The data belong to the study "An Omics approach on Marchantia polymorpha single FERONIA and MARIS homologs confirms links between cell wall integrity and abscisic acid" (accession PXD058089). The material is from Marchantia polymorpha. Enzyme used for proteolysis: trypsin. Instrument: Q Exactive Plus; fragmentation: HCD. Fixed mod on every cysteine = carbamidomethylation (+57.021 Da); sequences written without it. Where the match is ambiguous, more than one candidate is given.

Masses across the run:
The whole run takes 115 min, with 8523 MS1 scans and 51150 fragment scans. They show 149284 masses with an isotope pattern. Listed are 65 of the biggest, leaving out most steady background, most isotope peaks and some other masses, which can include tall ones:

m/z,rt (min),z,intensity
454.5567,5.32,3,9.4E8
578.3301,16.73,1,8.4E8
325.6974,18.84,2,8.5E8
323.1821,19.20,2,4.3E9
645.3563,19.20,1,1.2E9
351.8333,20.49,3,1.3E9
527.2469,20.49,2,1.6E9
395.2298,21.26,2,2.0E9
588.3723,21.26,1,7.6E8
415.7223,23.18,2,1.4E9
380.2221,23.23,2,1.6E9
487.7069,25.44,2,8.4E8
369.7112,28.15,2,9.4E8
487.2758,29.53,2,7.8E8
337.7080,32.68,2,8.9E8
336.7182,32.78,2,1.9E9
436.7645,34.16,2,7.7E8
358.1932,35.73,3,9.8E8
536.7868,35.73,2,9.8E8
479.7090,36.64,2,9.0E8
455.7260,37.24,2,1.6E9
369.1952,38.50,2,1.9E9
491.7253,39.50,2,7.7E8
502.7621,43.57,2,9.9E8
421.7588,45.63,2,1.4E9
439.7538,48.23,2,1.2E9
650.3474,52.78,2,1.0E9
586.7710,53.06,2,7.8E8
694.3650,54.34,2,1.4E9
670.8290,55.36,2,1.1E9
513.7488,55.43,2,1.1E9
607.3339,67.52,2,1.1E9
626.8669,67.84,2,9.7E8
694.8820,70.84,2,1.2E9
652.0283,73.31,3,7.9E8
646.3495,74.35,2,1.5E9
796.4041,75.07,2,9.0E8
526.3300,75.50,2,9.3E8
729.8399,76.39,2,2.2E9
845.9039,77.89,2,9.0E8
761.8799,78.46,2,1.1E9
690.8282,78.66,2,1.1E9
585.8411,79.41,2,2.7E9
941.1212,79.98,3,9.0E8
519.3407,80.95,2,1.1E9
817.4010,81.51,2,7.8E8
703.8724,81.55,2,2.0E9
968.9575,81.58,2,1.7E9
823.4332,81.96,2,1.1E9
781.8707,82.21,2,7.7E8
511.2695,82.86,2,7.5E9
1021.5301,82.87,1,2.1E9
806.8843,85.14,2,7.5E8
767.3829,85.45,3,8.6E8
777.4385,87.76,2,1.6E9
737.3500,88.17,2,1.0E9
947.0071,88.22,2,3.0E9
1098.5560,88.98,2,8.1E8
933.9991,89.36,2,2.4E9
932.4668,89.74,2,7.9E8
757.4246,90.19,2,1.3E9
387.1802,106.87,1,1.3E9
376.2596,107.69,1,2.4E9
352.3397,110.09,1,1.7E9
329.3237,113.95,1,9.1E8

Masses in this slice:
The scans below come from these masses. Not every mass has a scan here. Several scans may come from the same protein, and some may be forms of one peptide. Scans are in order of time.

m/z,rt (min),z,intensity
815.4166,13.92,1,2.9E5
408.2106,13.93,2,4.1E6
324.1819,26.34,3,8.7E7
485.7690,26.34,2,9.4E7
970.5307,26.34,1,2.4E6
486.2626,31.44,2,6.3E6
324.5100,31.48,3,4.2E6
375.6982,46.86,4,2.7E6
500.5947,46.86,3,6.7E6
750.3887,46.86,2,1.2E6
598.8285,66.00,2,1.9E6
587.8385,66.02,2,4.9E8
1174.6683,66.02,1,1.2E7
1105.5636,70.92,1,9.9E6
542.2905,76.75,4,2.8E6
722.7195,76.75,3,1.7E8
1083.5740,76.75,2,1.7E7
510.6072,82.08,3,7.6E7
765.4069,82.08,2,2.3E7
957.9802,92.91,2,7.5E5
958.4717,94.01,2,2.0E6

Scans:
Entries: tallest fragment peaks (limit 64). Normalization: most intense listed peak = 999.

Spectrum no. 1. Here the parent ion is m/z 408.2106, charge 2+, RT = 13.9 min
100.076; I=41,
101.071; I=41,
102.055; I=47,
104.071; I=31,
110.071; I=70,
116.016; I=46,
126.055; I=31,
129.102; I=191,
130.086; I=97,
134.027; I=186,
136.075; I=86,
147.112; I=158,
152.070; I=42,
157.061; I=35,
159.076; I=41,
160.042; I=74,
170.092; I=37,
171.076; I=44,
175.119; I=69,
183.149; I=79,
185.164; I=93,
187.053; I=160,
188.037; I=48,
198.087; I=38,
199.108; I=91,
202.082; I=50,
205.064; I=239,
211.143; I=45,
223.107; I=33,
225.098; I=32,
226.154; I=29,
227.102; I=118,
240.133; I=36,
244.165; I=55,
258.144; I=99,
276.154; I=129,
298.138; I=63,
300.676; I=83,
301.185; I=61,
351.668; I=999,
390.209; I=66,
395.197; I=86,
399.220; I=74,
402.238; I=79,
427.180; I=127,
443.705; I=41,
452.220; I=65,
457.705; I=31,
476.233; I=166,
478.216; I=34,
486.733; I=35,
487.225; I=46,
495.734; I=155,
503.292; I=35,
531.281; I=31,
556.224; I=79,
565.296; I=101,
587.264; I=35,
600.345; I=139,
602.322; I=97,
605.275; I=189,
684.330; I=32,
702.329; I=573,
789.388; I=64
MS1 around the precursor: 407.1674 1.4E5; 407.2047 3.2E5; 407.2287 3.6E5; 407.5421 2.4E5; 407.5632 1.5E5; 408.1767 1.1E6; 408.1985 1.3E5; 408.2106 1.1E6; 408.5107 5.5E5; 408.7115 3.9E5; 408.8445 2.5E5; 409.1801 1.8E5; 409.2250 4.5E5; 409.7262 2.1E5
Interpretation: IPEAEEK, probability 99%
From: 20 kDa chaperonin, chloroplastic (AXG93_1040s1240, A0A176VF36)
Fragment ions: {"102.055": "imm. E", "129.102": "y1-H2O", "130.086": "y1-NH3", "147.112": "y1", "183.149": "a2", "199.108": "int(PE-CO)", "211.143": "b2", "227.102": "int(PE)", "258.144": "y2-H2O", "276.154": "y2", "298.138": "int(PEA)", "351.668": "y6++", "427.180": "int(PEAE)", "476.233": "y4", "556.224": "int(PEAEE)", "587.264": "y5-H2O", "605.275": "y5", "702.329": "y6"}

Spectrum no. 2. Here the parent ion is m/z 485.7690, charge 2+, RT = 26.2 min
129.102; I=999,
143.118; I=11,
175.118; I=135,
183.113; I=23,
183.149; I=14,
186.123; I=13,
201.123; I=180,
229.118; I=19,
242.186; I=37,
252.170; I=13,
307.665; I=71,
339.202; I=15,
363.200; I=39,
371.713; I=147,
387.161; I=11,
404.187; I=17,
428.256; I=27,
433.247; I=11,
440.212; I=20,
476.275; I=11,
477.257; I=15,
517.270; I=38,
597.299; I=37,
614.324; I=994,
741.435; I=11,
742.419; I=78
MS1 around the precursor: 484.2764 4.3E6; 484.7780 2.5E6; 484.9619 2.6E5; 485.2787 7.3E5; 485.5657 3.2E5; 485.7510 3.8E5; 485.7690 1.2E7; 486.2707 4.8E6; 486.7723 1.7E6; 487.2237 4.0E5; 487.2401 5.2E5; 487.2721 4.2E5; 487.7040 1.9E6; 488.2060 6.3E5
Interpretation: DLKPLNDR, probability 99%
From: 20 kDa chaperonin, chloroplastic (AXG93_1040s1240, A0A176VF36)
Fragment ions: {"175.118": "y1", "201.123": "a2", "229.118": "b2", "242.186": "int(LK)", "307.665": "y5++", "339.202": "b3-H2O", "363.200": "y6-NH3++", "371.713": "y6++", "387.161": "y3-NH3", "404.187": "y3", "428.256": "y7++", "440.212": "int(PLND)", "477.257": "precursor-NH3++", "517.270": "y4", "597.299": "y5-NH3", "614.324": "y5", "742.419": "y6"}

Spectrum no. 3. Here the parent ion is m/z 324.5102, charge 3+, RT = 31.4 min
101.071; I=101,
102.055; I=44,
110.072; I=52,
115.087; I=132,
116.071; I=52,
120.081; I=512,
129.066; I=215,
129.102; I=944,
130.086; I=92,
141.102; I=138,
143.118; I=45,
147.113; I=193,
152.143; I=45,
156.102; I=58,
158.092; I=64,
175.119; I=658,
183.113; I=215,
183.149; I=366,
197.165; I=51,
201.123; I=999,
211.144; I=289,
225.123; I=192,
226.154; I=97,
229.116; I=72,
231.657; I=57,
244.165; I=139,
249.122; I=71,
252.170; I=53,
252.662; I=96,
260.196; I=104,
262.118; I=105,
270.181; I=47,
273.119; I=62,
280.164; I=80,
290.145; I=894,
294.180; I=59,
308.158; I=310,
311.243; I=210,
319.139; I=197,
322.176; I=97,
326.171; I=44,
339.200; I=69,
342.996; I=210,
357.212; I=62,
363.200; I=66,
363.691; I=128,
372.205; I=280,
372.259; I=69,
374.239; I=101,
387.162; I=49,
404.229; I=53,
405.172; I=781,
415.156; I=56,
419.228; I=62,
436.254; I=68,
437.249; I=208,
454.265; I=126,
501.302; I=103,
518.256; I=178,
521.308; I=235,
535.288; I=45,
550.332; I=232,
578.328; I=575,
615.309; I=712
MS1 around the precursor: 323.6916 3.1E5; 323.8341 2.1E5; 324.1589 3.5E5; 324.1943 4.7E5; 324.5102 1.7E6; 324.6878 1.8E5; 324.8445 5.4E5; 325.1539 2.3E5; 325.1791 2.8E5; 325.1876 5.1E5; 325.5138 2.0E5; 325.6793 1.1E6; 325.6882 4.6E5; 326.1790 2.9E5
Against scan 2, this peptide measures about 0.99 Da heavier. Shared peaks include scan 2's b2 and y1. Moved by the same mass, divided by the ion's charge: scan 2's y3 to 405.172, y4 to 518.256, y5 to 615.309, y5++ to 308.158, y6++ to 372.205.
Interpretation: DLKPLN(+0.98)DR, probability 99%
From: 20 kDa chaperonin, chloroplastic (AXG93_1040s1240, A0A176VF36)
Fragment ions: {"158.092": "y1-NH3", "175.119": "y1", "183.149": "int(PL-CO)", "201.123": "a2", "211.144": "int(PL)", "226.154": "int(KP)", "229.116": "b2", "273.119": "y2-NH3", "290.145": "y2", "308.158": "y5++", "326.171": "int(PLN(+0.98))", "339.200": "b3-H2O", "357.212": "b3", "363.200": "y6-H2O++", "363.691": "y6-NH3++", "372.205": "y6++", "387.162": "y3-H2O", "405.172": "y3", "436.254": "b4-H2O", "454.265": "b4", "518.256": "y4", "615.309": "y5"}

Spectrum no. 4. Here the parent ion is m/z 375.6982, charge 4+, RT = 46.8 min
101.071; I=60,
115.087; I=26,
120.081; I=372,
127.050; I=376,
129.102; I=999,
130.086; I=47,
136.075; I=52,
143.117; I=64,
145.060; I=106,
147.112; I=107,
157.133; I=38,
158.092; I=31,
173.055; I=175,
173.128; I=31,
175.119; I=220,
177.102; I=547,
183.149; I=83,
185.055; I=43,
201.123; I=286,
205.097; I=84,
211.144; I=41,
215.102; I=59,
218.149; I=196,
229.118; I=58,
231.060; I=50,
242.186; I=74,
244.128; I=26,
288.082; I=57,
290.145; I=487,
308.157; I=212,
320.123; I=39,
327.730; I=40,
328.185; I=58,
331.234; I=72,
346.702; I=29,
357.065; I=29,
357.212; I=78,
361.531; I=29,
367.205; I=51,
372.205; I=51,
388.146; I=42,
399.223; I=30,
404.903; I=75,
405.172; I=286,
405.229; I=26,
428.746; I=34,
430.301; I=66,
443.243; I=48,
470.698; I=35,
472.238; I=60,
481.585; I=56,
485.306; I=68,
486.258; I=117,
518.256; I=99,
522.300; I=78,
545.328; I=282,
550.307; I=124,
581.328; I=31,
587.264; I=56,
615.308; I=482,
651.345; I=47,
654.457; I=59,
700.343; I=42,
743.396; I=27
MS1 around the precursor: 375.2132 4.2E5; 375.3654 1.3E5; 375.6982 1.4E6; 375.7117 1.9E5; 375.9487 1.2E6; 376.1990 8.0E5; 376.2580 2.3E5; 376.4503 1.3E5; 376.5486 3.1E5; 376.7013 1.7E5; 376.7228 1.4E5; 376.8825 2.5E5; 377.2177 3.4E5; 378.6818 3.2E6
Compared with scan 3, this peptide measures about 528.25 Da heavier. Recurring here: that scan's y1, y2, y3, y4, y5, y5++ and y6++.
Interpretation: GDDIKDLKPLN(+0.98)DR, probability 99%
From: 20 kDa chaperonin, chloroplastic (AXG93_1040s1240, A0A176VF36)
Fragment ions: {"145.060": "a2", "158.092": "y1-NH3", "173.055": "b2", "175.119": "y1", "288.082": "b3", "290.145": "y2", "308.157": "y5++", "357.212": "int(DIK)", "367.205": "y9+++", "372.205": "y6++", "388.146": "y3-NH3", "404.903": "y10+++", "405.172": "y3", "428.746": "y7++", "472.238": "int(DDIK)", "481.585": "y12+++", "485.306": "int(KDLK)", "486.258": "y8++", "518.256": "y4", "550.307": "y9++", "615.308": "y5", "743.396": "y6"}

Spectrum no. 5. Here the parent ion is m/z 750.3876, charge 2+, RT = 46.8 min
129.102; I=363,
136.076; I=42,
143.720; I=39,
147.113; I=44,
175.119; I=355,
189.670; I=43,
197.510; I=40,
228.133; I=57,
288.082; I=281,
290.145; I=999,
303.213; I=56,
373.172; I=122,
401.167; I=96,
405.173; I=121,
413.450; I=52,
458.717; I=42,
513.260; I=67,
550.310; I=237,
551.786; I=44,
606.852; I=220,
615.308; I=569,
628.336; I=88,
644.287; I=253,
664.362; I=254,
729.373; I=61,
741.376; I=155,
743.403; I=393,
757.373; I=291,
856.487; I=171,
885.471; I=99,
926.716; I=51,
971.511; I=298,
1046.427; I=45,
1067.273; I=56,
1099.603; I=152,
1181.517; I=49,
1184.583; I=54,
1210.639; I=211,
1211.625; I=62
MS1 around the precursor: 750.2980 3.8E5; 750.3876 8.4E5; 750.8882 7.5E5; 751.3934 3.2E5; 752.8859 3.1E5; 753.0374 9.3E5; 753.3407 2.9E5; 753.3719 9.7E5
Same neutral mass as scan 4, at another charge and at about the same time. Shared peaks include that scan's b3, y1, y2, y3, y5, y6 and y9++.
Interpretation: GDDIKDLKPLN(+0.98)DR, probability 99%
From: 20 kDa chaperonin, chloroplastic (AXG93_1040s1240, A0A176VF36)
Fragment ions: {"175.119": "y1", "288.082": "b3", "290.145": "y2", "373.172": "a4", "401.167": "b4", "405.173": "y3", "550.310": "y9++", "606.852": "y10++", "615.308": "y5", "644.287": "b6", "664.362": "y11++", "729.373": "a7", "741.376": "precursor-H2O++", "743.403": "y6", "757.373": "b7", "856.487": "y7", "885.471": "b8", "971.511": "y8", "1099.603": "y9", "1210.639": "b11"}

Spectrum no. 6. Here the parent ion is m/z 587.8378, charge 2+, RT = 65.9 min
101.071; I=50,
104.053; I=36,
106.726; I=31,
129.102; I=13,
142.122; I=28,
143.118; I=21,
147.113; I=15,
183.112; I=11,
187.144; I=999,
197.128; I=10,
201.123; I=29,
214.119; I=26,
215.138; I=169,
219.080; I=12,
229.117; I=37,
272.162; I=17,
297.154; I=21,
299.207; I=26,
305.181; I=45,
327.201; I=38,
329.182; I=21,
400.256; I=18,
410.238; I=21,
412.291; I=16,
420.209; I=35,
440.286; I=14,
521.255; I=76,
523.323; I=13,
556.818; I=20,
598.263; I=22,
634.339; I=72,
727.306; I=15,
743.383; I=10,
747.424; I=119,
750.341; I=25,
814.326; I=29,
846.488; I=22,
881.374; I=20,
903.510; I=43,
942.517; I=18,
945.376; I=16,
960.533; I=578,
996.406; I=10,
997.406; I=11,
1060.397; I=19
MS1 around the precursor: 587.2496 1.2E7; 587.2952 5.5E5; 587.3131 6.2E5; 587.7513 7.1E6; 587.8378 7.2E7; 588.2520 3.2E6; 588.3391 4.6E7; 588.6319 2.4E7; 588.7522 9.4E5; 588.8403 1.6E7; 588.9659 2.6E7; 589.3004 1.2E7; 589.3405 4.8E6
Interpretation: TIGGVLLTDSAK, probability 99%
From: 20 kDa chaperonin, chloroplastic (AXG93_1040s1240, A0A176VF36)
Fragment ions: {"129.102": "y1-H2O", "147.113": "y1", "187.144": "a2", "197.128": "b2-H2O", "201.123": "y2-NH3", "214.119": "int(GGV)", "215.138": "b2", "272.162": "b3", "305.181": "y3", "327.201": "int(IGGV)", "329.182": "b4", "410.238": "b5-H2O", "420.209": "y4", "521.255": "y5", "523.323": "b6-H2O", "634.339": "y6", "747.424": "y7", "846.488": "y8", "903.510": "y9", "942.517": "y10-H2O", "960.533": "y10"}

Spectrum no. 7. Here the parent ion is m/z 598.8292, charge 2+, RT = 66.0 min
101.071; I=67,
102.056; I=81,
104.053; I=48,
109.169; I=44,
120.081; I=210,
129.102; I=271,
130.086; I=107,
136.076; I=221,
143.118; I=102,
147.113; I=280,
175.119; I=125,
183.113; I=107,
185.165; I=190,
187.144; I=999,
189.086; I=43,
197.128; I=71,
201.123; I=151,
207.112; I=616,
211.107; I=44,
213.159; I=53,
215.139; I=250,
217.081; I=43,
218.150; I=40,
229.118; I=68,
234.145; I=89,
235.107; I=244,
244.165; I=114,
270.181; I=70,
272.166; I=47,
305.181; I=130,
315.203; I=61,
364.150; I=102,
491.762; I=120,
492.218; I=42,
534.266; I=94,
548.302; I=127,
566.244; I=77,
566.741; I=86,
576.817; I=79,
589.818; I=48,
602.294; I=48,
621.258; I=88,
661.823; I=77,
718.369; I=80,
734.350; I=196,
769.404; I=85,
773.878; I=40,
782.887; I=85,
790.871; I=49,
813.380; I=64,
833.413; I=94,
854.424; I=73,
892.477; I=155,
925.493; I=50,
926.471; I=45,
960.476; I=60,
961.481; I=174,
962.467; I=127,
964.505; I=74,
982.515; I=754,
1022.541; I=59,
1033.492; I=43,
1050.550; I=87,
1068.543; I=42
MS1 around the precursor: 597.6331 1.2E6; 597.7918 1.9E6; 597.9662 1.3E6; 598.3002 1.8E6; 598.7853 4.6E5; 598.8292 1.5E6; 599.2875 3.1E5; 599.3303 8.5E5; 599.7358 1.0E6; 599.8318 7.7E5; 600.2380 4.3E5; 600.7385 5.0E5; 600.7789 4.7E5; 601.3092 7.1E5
Relative to scan 6, this peptide measures about 21.98 Da heavier. Recurring here: that scan's b2, y1 and y3. Shifted by that mass: scan 6's y7 to 769.404, y9 to 925.493, y10 to 982.515.
Interpretation: TIGGVLLTDSAK, carrying a sodium ion in place of a proton (+21.982 Da) at an undetermined site, probability 90%
From: 20 kDa chaperonin, chloroplastic (AXG93_1040s1240, A0A176VF36)
Fragment ions: {"129.102": "y1-H2O", "130.086": "y1-NH3", "147.113": "y1", "185.165": "int(VL-CO)", "187.144": "a2", "197.128": "b2-H2O", "201.123": "y2-NH3", "213.159": "int(VL)", "215.139": "b2", "218.150": "y2", "244.165": "a3", "270.181": "int(GVL)", "305.181": "y3", "491.762": "y10++", "548.302": "y11++", "589.818": "precursor-H2O++", "769.404": "y7", "892.477": "b9", "925.493": "y9", "964.505": "y10-H2O", "982.515": "y10", "1022.541": "a11", "1050.550": "b11"}

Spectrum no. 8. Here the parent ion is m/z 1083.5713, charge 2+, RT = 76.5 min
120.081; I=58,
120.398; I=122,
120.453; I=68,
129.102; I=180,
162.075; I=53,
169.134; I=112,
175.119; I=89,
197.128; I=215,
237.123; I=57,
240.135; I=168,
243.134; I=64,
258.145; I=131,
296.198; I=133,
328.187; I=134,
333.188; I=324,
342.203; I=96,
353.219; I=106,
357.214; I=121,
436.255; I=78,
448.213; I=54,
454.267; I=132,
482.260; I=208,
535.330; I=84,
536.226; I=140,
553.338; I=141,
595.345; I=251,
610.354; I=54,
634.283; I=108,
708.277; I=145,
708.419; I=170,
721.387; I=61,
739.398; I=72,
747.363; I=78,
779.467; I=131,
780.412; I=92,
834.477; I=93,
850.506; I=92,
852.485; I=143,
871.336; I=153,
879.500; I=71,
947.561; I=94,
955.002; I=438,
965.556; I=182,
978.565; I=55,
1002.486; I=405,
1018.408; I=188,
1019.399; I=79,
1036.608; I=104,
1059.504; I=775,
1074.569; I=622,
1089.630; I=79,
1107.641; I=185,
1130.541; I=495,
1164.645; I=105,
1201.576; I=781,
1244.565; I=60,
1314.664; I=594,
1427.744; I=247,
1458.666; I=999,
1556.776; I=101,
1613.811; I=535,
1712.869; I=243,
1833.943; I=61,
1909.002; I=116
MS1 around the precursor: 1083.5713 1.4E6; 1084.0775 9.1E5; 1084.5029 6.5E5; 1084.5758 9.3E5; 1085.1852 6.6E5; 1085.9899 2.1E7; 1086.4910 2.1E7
Interpretation: EKPVVGEIIAAGPGTIGEDGTR, probability 99%
From: 20 kDa chaperonin, chloroplastic (AXG93_1040s1240, A0A176VF36)
Fragment ions: {"169.134": "int(PV-CO)", "175.119": "y1", "197.128": "int(PV)", "240.135": "b2-H2O", "243.134": "int(EI)", "258.145": "b2", "296.198": "int(PVV)", "333.188": "y3", "353.219": "int(PVVG)", "436.255": "b4-H2O", "448.213": "y4", "454.267": "b4", "482.260": "int(PVVGE)", "535.330": "b5-H2O", "553.338": "b5", "595.345": "int(PVVGEI)", "610.354": "b6", "634.283": "y6", "721.387": "b7-H2O", "739.398": "b7", "747.363": "y7", "834.477": "b8-H2O", "852.485": "b8", "947.561": "b9-H2O", "955.002": "y20++", "965.556": "b9", "1002.486": "y10", "1036.608": "b10", "1059.504": "y11", "1074.569": "precursor-H2O++", "1089.630": "b11-H2O", "1107.641": "b11", "1130.541": "y12", "1164.645": "b12", "1201.576": "y13", "1314.664": "y14", "1427.744": "y15", "1556.776": "y16", "1613.811": "y17", "1712.869": "y18", "1833.943": "b19", "1909.002": "y20"}

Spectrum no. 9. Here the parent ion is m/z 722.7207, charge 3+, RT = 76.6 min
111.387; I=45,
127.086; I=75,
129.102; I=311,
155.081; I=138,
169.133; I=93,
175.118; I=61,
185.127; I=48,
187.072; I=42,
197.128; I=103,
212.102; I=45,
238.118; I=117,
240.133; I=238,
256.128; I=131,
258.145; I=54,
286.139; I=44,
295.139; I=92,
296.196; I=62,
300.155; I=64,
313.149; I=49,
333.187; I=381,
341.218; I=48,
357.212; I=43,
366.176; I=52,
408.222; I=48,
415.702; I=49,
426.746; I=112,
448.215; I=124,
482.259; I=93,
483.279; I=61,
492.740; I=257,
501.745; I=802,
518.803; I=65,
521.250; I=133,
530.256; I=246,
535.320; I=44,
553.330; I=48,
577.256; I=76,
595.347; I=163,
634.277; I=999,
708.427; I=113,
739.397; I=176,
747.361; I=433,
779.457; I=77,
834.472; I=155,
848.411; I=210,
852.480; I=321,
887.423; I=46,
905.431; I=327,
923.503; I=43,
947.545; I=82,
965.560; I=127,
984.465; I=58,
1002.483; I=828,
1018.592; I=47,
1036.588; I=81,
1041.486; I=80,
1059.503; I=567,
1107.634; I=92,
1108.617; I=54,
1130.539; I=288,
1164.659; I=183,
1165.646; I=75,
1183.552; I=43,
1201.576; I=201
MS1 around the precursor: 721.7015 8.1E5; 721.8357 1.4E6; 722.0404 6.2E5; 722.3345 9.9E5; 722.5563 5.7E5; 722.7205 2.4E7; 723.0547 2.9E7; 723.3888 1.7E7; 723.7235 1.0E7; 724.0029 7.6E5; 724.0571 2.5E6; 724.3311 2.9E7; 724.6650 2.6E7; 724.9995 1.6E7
The same neutral mass as scan 8, at another charge and at about the same time. Shared peaks include scan 8's y3, y4, y6, y7, y10, y11, y12 and y13.
Interpretation: EKPVVGEIIAAGPGTIGEDGTR, probability 99%
From: 20 kDa chaperonin, chloroplastic (AXG93_1040s1240, A0A176VF36)
Fragment ions: {"127.086": "int(GP-CO)", "155.081": "int(GP)", "169.133": "int(PV-CO)", "175.118": "y1", "185.127": "int(IA)", "187.072": "int(GE)", "197.128": "int(PV)", "212.102": "int(GPG)", "238.118": "int(PGT-H2O)", "240.133": "b2-H2O", "256.128": "int(PGT)", "258.145": "b2", "286.139": "int(VGE)", "296.196": "int(PVV)", "300.155": "int(GEI)", "313.149": "int(GPGT)", "333.187": "y3", "415.702": "y8-H2O++", "426.746": "b8++", "448.215": "y4", "482.259": "int(PVVGE)", "492.740": "y10-H2O++", "501.745": "y10++", "518.803": "b10++", "521.250": "y11-H2O++", "530.256": "y11++", "535.320": "b5-H2O", "553.330": "b5", "577.256": "y5", "595.347": "int(PVVGEI)", "634.277": "y6", "739.397": "b7", "747.361": "y7", "834.472": "b8-H2O", "848.411": "y8", "852.480": "b8", "887.423": "y9-H2O", "905.431": "y9", "947.545": "b9-H2O", "965.560": "b9", "984.465": "y10-H2O", "1002.483": "y10", "1018.592": "b10-H2O", "1041.486": "y11-H2O", "1059.503": "y11", "1107.634": "b11", "1130.539": "y12", "1164.659": "b12", "1201.576": "y13"}

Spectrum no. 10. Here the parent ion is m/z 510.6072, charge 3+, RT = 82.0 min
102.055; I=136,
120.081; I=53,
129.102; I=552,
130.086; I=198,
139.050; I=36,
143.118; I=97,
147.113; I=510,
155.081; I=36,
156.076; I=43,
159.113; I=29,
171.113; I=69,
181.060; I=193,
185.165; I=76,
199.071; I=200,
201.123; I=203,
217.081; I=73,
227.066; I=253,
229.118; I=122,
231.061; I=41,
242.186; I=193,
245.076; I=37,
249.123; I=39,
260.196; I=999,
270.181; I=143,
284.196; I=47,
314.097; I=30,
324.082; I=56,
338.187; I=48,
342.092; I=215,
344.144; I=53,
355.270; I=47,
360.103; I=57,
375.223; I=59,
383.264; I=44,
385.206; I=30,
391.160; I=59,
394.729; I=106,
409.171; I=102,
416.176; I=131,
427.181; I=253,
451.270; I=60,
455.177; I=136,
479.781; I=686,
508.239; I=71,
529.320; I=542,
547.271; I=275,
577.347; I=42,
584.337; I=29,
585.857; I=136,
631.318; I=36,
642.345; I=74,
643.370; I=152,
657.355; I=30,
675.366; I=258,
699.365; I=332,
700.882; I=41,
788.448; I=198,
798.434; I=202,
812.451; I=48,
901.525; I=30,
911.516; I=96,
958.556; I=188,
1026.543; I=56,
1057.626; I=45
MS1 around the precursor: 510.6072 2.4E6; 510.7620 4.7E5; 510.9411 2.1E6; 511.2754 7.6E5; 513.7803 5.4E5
Interpretation: EDDLVGLLKGDDIK, probability 99%
From: 20 kDa chaperonin, chloroplastic (AXG93_1040s1240, A0A176VF36)
Fragment ions: {"102.055": "a1", "129.102": "y1-H2O", "130.086": "y1-NH3", "143.118": "int(GL-CO)", "147.113": "y1", "171.113": "int(GL)", "201.123": "int(DL-CO)", "217.081": "a2", "227.066": "b2-H2O", "229.118": "int(DL)", "231.061": "int(DD)", "242.186": "y2-H2O", "245.076": "b2", "260.196": "y2", "270.181": "int(LVG)", "284.196": "int(GLL)", "338.187": "y6++", "342.092": "b3-H2O", "344.144": "int(DDL)", "355.270": "int(LLK)", "360.103": "b3", "375.223": "y3", "383.264": "int(LVGL)", "385.206": "int(DLVG)", "394.729": "y7++", "416.176": "int(KGDD)", "451.270": "y8++", "455.177": "b4-H2O", "479.781": "y9++", "529.320": "y10++", "547.271": "y5", "577.347": "y11-NH3++", "585.857": "y11++", "643.370": "y12++", "657.355": "y6-H2O", "675.366": "y6", "700.882": "y13++", "788.448": "y7", "901.525": "y8", "958.556": "y9", "1057.626": "y10"}

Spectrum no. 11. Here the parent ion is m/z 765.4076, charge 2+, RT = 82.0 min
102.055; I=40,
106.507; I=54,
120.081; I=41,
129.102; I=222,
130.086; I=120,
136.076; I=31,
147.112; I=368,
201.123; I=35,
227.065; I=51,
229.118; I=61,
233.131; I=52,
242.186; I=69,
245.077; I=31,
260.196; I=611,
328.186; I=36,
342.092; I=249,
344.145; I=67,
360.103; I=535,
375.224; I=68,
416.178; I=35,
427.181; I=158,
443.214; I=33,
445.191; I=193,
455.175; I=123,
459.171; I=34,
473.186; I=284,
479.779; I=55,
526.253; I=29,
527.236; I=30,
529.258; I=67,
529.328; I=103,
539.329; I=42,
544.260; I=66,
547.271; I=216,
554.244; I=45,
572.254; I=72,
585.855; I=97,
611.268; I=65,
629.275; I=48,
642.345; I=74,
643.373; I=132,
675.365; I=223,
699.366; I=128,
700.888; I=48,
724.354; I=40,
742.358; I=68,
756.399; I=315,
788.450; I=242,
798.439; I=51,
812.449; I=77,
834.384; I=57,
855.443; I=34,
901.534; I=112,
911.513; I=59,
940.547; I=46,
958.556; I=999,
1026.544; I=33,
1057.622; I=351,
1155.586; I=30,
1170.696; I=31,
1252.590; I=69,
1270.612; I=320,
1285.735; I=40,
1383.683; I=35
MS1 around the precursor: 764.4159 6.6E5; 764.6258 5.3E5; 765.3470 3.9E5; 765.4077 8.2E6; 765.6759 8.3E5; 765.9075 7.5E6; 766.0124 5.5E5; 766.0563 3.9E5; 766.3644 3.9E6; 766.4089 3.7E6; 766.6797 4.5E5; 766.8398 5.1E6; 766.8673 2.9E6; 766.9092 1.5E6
The same neutral mass as scan 10, in a different charge state and at about the same time. The peaks in common include scan 10's y7, y8, y9, y9++, y10, y11++, y12++ and y13++.
Interpretation: EDDLVGLLKGDDIK, probability 99%
From: 20 kDa chaperonin, chloroplastic (AXG93_1040s1240, A0A176VF36)
Fragment ions: {"102.055": "a1", "129.102": "y1-H2O", "130.086": "y1-NH3", "147.112": "y1", "201.123": "int(DL-CO)", "227.065": "b2-H2O", "229.118": "int(DL)", "242.186": "y2-H2O", "245.077": "b2", "260.196": "y2", "328.186": "int(DLV)", "342.092": "b3-H2O", "344.145": "int(DDL)", "360.103": "b3", "375.224": "y3", "416.178": "int(KGDD)", "443.214": "int(DDLV)", "445.191": "a4", "455.175": "b4-H2O", "473.186": "b4", "479.779": "y9++", "529.258": "y5-H2O", "544.260": "a5", "547.271": "y5", "554.244": "b5-H2O", "572.254": "b5", "585.855": "y11++", "611.268": "b6-H2O", "629.275": "b6", "643.373": "y12++", "675.365": "y6", "700.888": "y13++", "724.354": "b7-H2O", "742.358": "b7", "756.399": "precursor-H2O++", "788.450": "y7", "855.443": "b8", "901.534": "y8", "940.547": "y9-H2O", "958.556": "y9", "1057.622": "y10", "1155.586": "b11", "1170.696": "y11", "1252.590": "b12-H2O", "1270.612": "b12", "1285.735": "y12"}

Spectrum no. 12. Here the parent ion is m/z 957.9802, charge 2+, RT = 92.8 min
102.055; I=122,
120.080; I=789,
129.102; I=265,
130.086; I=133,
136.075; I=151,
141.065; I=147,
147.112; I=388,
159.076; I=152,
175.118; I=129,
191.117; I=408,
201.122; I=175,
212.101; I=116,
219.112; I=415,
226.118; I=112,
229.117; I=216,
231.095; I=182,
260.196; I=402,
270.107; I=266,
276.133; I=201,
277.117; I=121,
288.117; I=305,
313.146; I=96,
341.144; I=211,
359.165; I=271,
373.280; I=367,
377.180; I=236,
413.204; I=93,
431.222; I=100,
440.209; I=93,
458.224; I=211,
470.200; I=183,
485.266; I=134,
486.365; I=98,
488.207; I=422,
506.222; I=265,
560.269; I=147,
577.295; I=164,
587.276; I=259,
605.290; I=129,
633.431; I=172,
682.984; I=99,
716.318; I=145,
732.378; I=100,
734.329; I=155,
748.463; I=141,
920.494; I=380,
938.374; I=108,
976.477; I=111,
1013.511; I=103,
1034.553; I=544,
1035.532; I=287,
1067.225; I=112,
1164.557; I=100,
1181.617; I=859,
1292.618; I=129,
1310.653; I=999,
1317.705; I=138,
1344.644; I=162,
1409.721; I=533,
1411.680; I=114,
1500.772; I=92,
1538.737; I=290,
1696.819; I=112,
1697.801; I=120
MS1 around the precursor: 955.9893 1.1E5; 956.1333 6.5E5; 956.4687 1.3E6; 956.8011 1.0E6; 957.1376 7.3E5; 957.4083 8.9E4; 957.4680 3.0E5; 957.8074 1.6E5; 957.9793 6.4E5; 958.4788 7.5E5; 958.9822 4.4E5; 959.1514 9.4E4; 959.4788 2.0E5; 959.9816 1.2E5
Interpretation: FAGTEVEFNGDDFLLLK, probability 99%
From: 20 kDa chaperonin, chloroplastic (AXG93_1040s1240, A0A176VF36)
Fragment ions: {"102.055": "imm. E", "120.080": "imm. F", "129.102": "y1-H2O", "130.086": "y1-NH3", "141.065": "int(GT-H2O)", "147.112": "y1", "159.076": "int(GT)", "191.117": "a2", "201.122": "int(EV-CO)", "219.112": "b2", "229.117": "int(EV)", "231.095": "int(TE)", "260.196": "y2", "270.107": "int(GTE-H2O)", "276.133": "b3", "277.117": "int(EF)", "288.117": "int(GTE)", "359.165": "b4-H2O", "373.280": "y3", "377.180": "b4", "486.365": "y4", "488.207": "b5-H2O", "506.222": "b5", "577.295": "a6", "587.276": "b6-H2O", "605.290": "b6", "633.431": "y5", "716.318": "b7-H2O", "734.329": "b7", "748.463": "y6", "920.494": "y8", "1034.553": "y9", "1181.617": "y10", "1310.653": "y11", "1409.721": "y12", "1696.819": "y15"}

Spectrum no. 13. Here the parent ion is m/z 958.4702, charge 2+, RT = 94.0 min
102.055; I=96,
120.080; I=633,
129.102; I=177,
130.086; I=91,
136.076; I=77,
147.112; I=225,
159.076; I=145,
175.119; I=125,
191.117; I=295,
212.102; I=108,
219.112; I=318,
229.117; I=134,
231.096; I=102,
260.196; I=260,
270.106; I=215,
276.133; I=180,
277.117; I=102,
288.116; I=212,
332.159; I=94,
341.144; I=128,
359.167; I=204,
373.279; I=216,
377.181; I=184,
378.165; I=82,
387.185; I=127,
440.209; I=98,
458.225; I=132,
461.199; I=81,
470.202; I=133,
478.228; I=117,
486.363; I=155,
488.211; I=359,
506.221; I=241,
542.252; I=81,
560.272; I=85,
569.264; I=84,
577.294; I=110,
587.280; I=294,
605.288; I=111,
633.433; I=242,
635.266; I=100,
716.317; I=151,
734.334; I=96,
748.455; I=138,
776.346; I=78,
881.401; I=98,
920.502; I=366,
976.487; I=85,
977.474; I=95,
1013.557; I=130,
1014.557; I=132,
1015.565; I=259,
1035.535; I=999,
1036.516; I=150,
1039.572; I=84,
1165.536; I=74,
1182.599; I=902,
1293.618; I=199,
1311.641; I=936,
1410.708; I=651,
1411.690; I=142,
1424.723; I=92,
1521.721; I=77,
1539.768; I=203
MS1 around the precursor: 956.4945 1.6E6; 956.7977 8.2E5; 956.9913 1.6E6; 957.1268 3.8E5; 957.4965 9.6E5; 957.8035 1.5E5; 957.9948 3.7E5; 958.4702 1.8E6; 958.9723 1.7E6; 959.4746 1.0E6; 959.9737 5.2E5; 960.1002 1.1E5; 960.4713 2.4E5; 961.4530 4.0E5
Compared with scan 12, the neutral mass is about 0.98 Da heavier. Recurring here: that scan's b7, y1, y2, y3, y4, y5, y6 and y8. Shifted by that mass: scan 12's y9 to 1035.535, y10 to 1182.599, y11 to 1311.641, y12 to 1410.708.
Interpretation: FAGTEVEFN(+0.98)GDDFLLLK, probability 99%
From: 20 kDa chaperonin, chloroplastic (AXG93_1040s1240, A0A176VF36)
Fragment ions: {"102.055": "imm. E", "120.080": "imm. F", "129.102": "y1-H2O", "130.086": "y1-NH3", "147.112": "y1", "159.076": "int(GT)", "191.117": "a2", "219.112": "b2", "229.117": "int(EV)", "231.096": "int(TE)", "260.196": "y2", "270.106": "int(GTE-H2O)", "276.133": "b3", "277.117": "int(EF)", "288.116": "int(GTE)", "359.167": "b4-H2O", "373.279": "y3", "377.181": "b4", "387.185": "int(GTEV)", "478.228": "a5", "486.363": "y4", "488.211": "b5-H2O", "506.221": "b5", "577.294": "a6", "587.280": "b6-H2O", "605.288": "b6", "633.433": "y5", "716.317": "b7-H2O", "734.334": "b7", "748.455": "y6", "881.401": "b8", "920.502": "y8", "1035.535": "y9", "1182.599": "y10", "1293.618": "y11-H2O", "1311.641": "y11", "1410.708": "y12"}

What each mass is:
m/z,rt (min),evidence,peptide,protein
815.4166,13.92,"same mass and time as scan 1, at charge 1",IPEAEEK,"20 kDa chaperonin, chloroplastic (A0A176VF36)"
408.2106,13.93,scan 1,IPEAEEK,"20 kDa chaperonin, chloroplastic (A0A176VF36)"
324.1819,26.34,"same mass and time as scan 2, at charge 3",DLKPLNDR,"20 kDa chaperonin, chloroplastic (A0A176VF36)"
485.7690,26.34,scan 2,DLKPLNDR,"20 kDa chaperonin, chloroplastic (A0A176VF36)"
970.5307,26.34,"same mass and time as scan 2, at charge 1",DLKPLNDR,"20 kDa chaperonin, chloroplastic (A0A176VF36)"
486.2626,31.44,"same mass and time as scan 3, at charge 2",DLKPLN(+0.98)DR,"20 kDa chaperonin, chloroplastic (A0A176VF36)"
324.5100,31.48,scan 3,DLKPLN(+0.98)DR,"20 kDa chaperonin, chloroplastic (A0A176VF36)"
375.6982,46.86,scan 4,GDDIKDLKPLN(+0.98)DR,"20 kDa chaperonin, chloroplastic (A0A176VF36)"
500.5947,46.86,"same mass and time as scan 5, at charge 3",GDDIKDLKPLN(+0.98)DR,"20 kDa chaperonin, chloroplastic (A0A176VF36)"
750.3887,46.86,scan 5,GDDIKDLKPLN(+0.98)DR,"20 kDa chaperonin, chloroplastic (A0A176VF36)"
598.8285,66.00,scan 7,TIGGVLLTDSAK + a sodium ion in place of a proton (+21.982 Da) (site open),"20 kDa chaperonin, chloroplastic (A0A176VF36)"
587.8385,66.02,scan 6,TIGGVLLTDSAK,"20 kDa chaperonin, chloroplastic (A0A176VF36)"
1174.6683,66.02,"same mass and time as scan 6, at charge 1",TIGGVLLTDSAK,"20 kDa chaperonin, chloroplastic (A0A176VF36)"
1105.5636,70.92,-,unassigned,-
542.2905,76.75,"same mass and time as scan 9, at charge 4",EKPVVGEIIAAGPGTIGEDGTR,"20 kDa chaperonin, chloroplastic (A0A176VF36)"
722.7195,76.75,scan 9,EKPVVGEIIAAGPGTIGEDGTR,"20 kDa chaperonin, chloroplastic (A0A176VF36)"
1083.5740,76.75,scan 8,EKPVVGEIIAAGPGTIGEDGTR,"20 kDa chaperonin, chloroplastic (A0A176VF36)"
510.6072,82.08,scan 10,EDDLVGLLKGDDIK,"20 kDa chaperonin, chloroplastic (A0A176VF36)"
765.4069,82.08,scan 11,EDDLVGLLKGDDIK,"20 kDa chaperonin, chloroplastic (A0A176VF36)"
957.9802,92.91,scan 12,FAGTEVEFNGDDFLLLK,"20 kDa chaperonin, chloroplastic (A0A176VF36)"
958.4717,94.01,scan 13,FAGTEVEFN(+0.98)GDDFLLLK,"20 kDa chaperonin, chloroplastic (A0A176VF36)"

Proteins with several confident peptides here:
- Scans 1, 2, 3, 4, 5, 6, 7, 8, 9, 10, 11, 12 and 13: 7 peptides of 20 kDa chaperonin, chloroplastic (AXG93_1040s1240, A0A176VF36). These scans cover residues 128-166 and 171-211 of its 253 residues.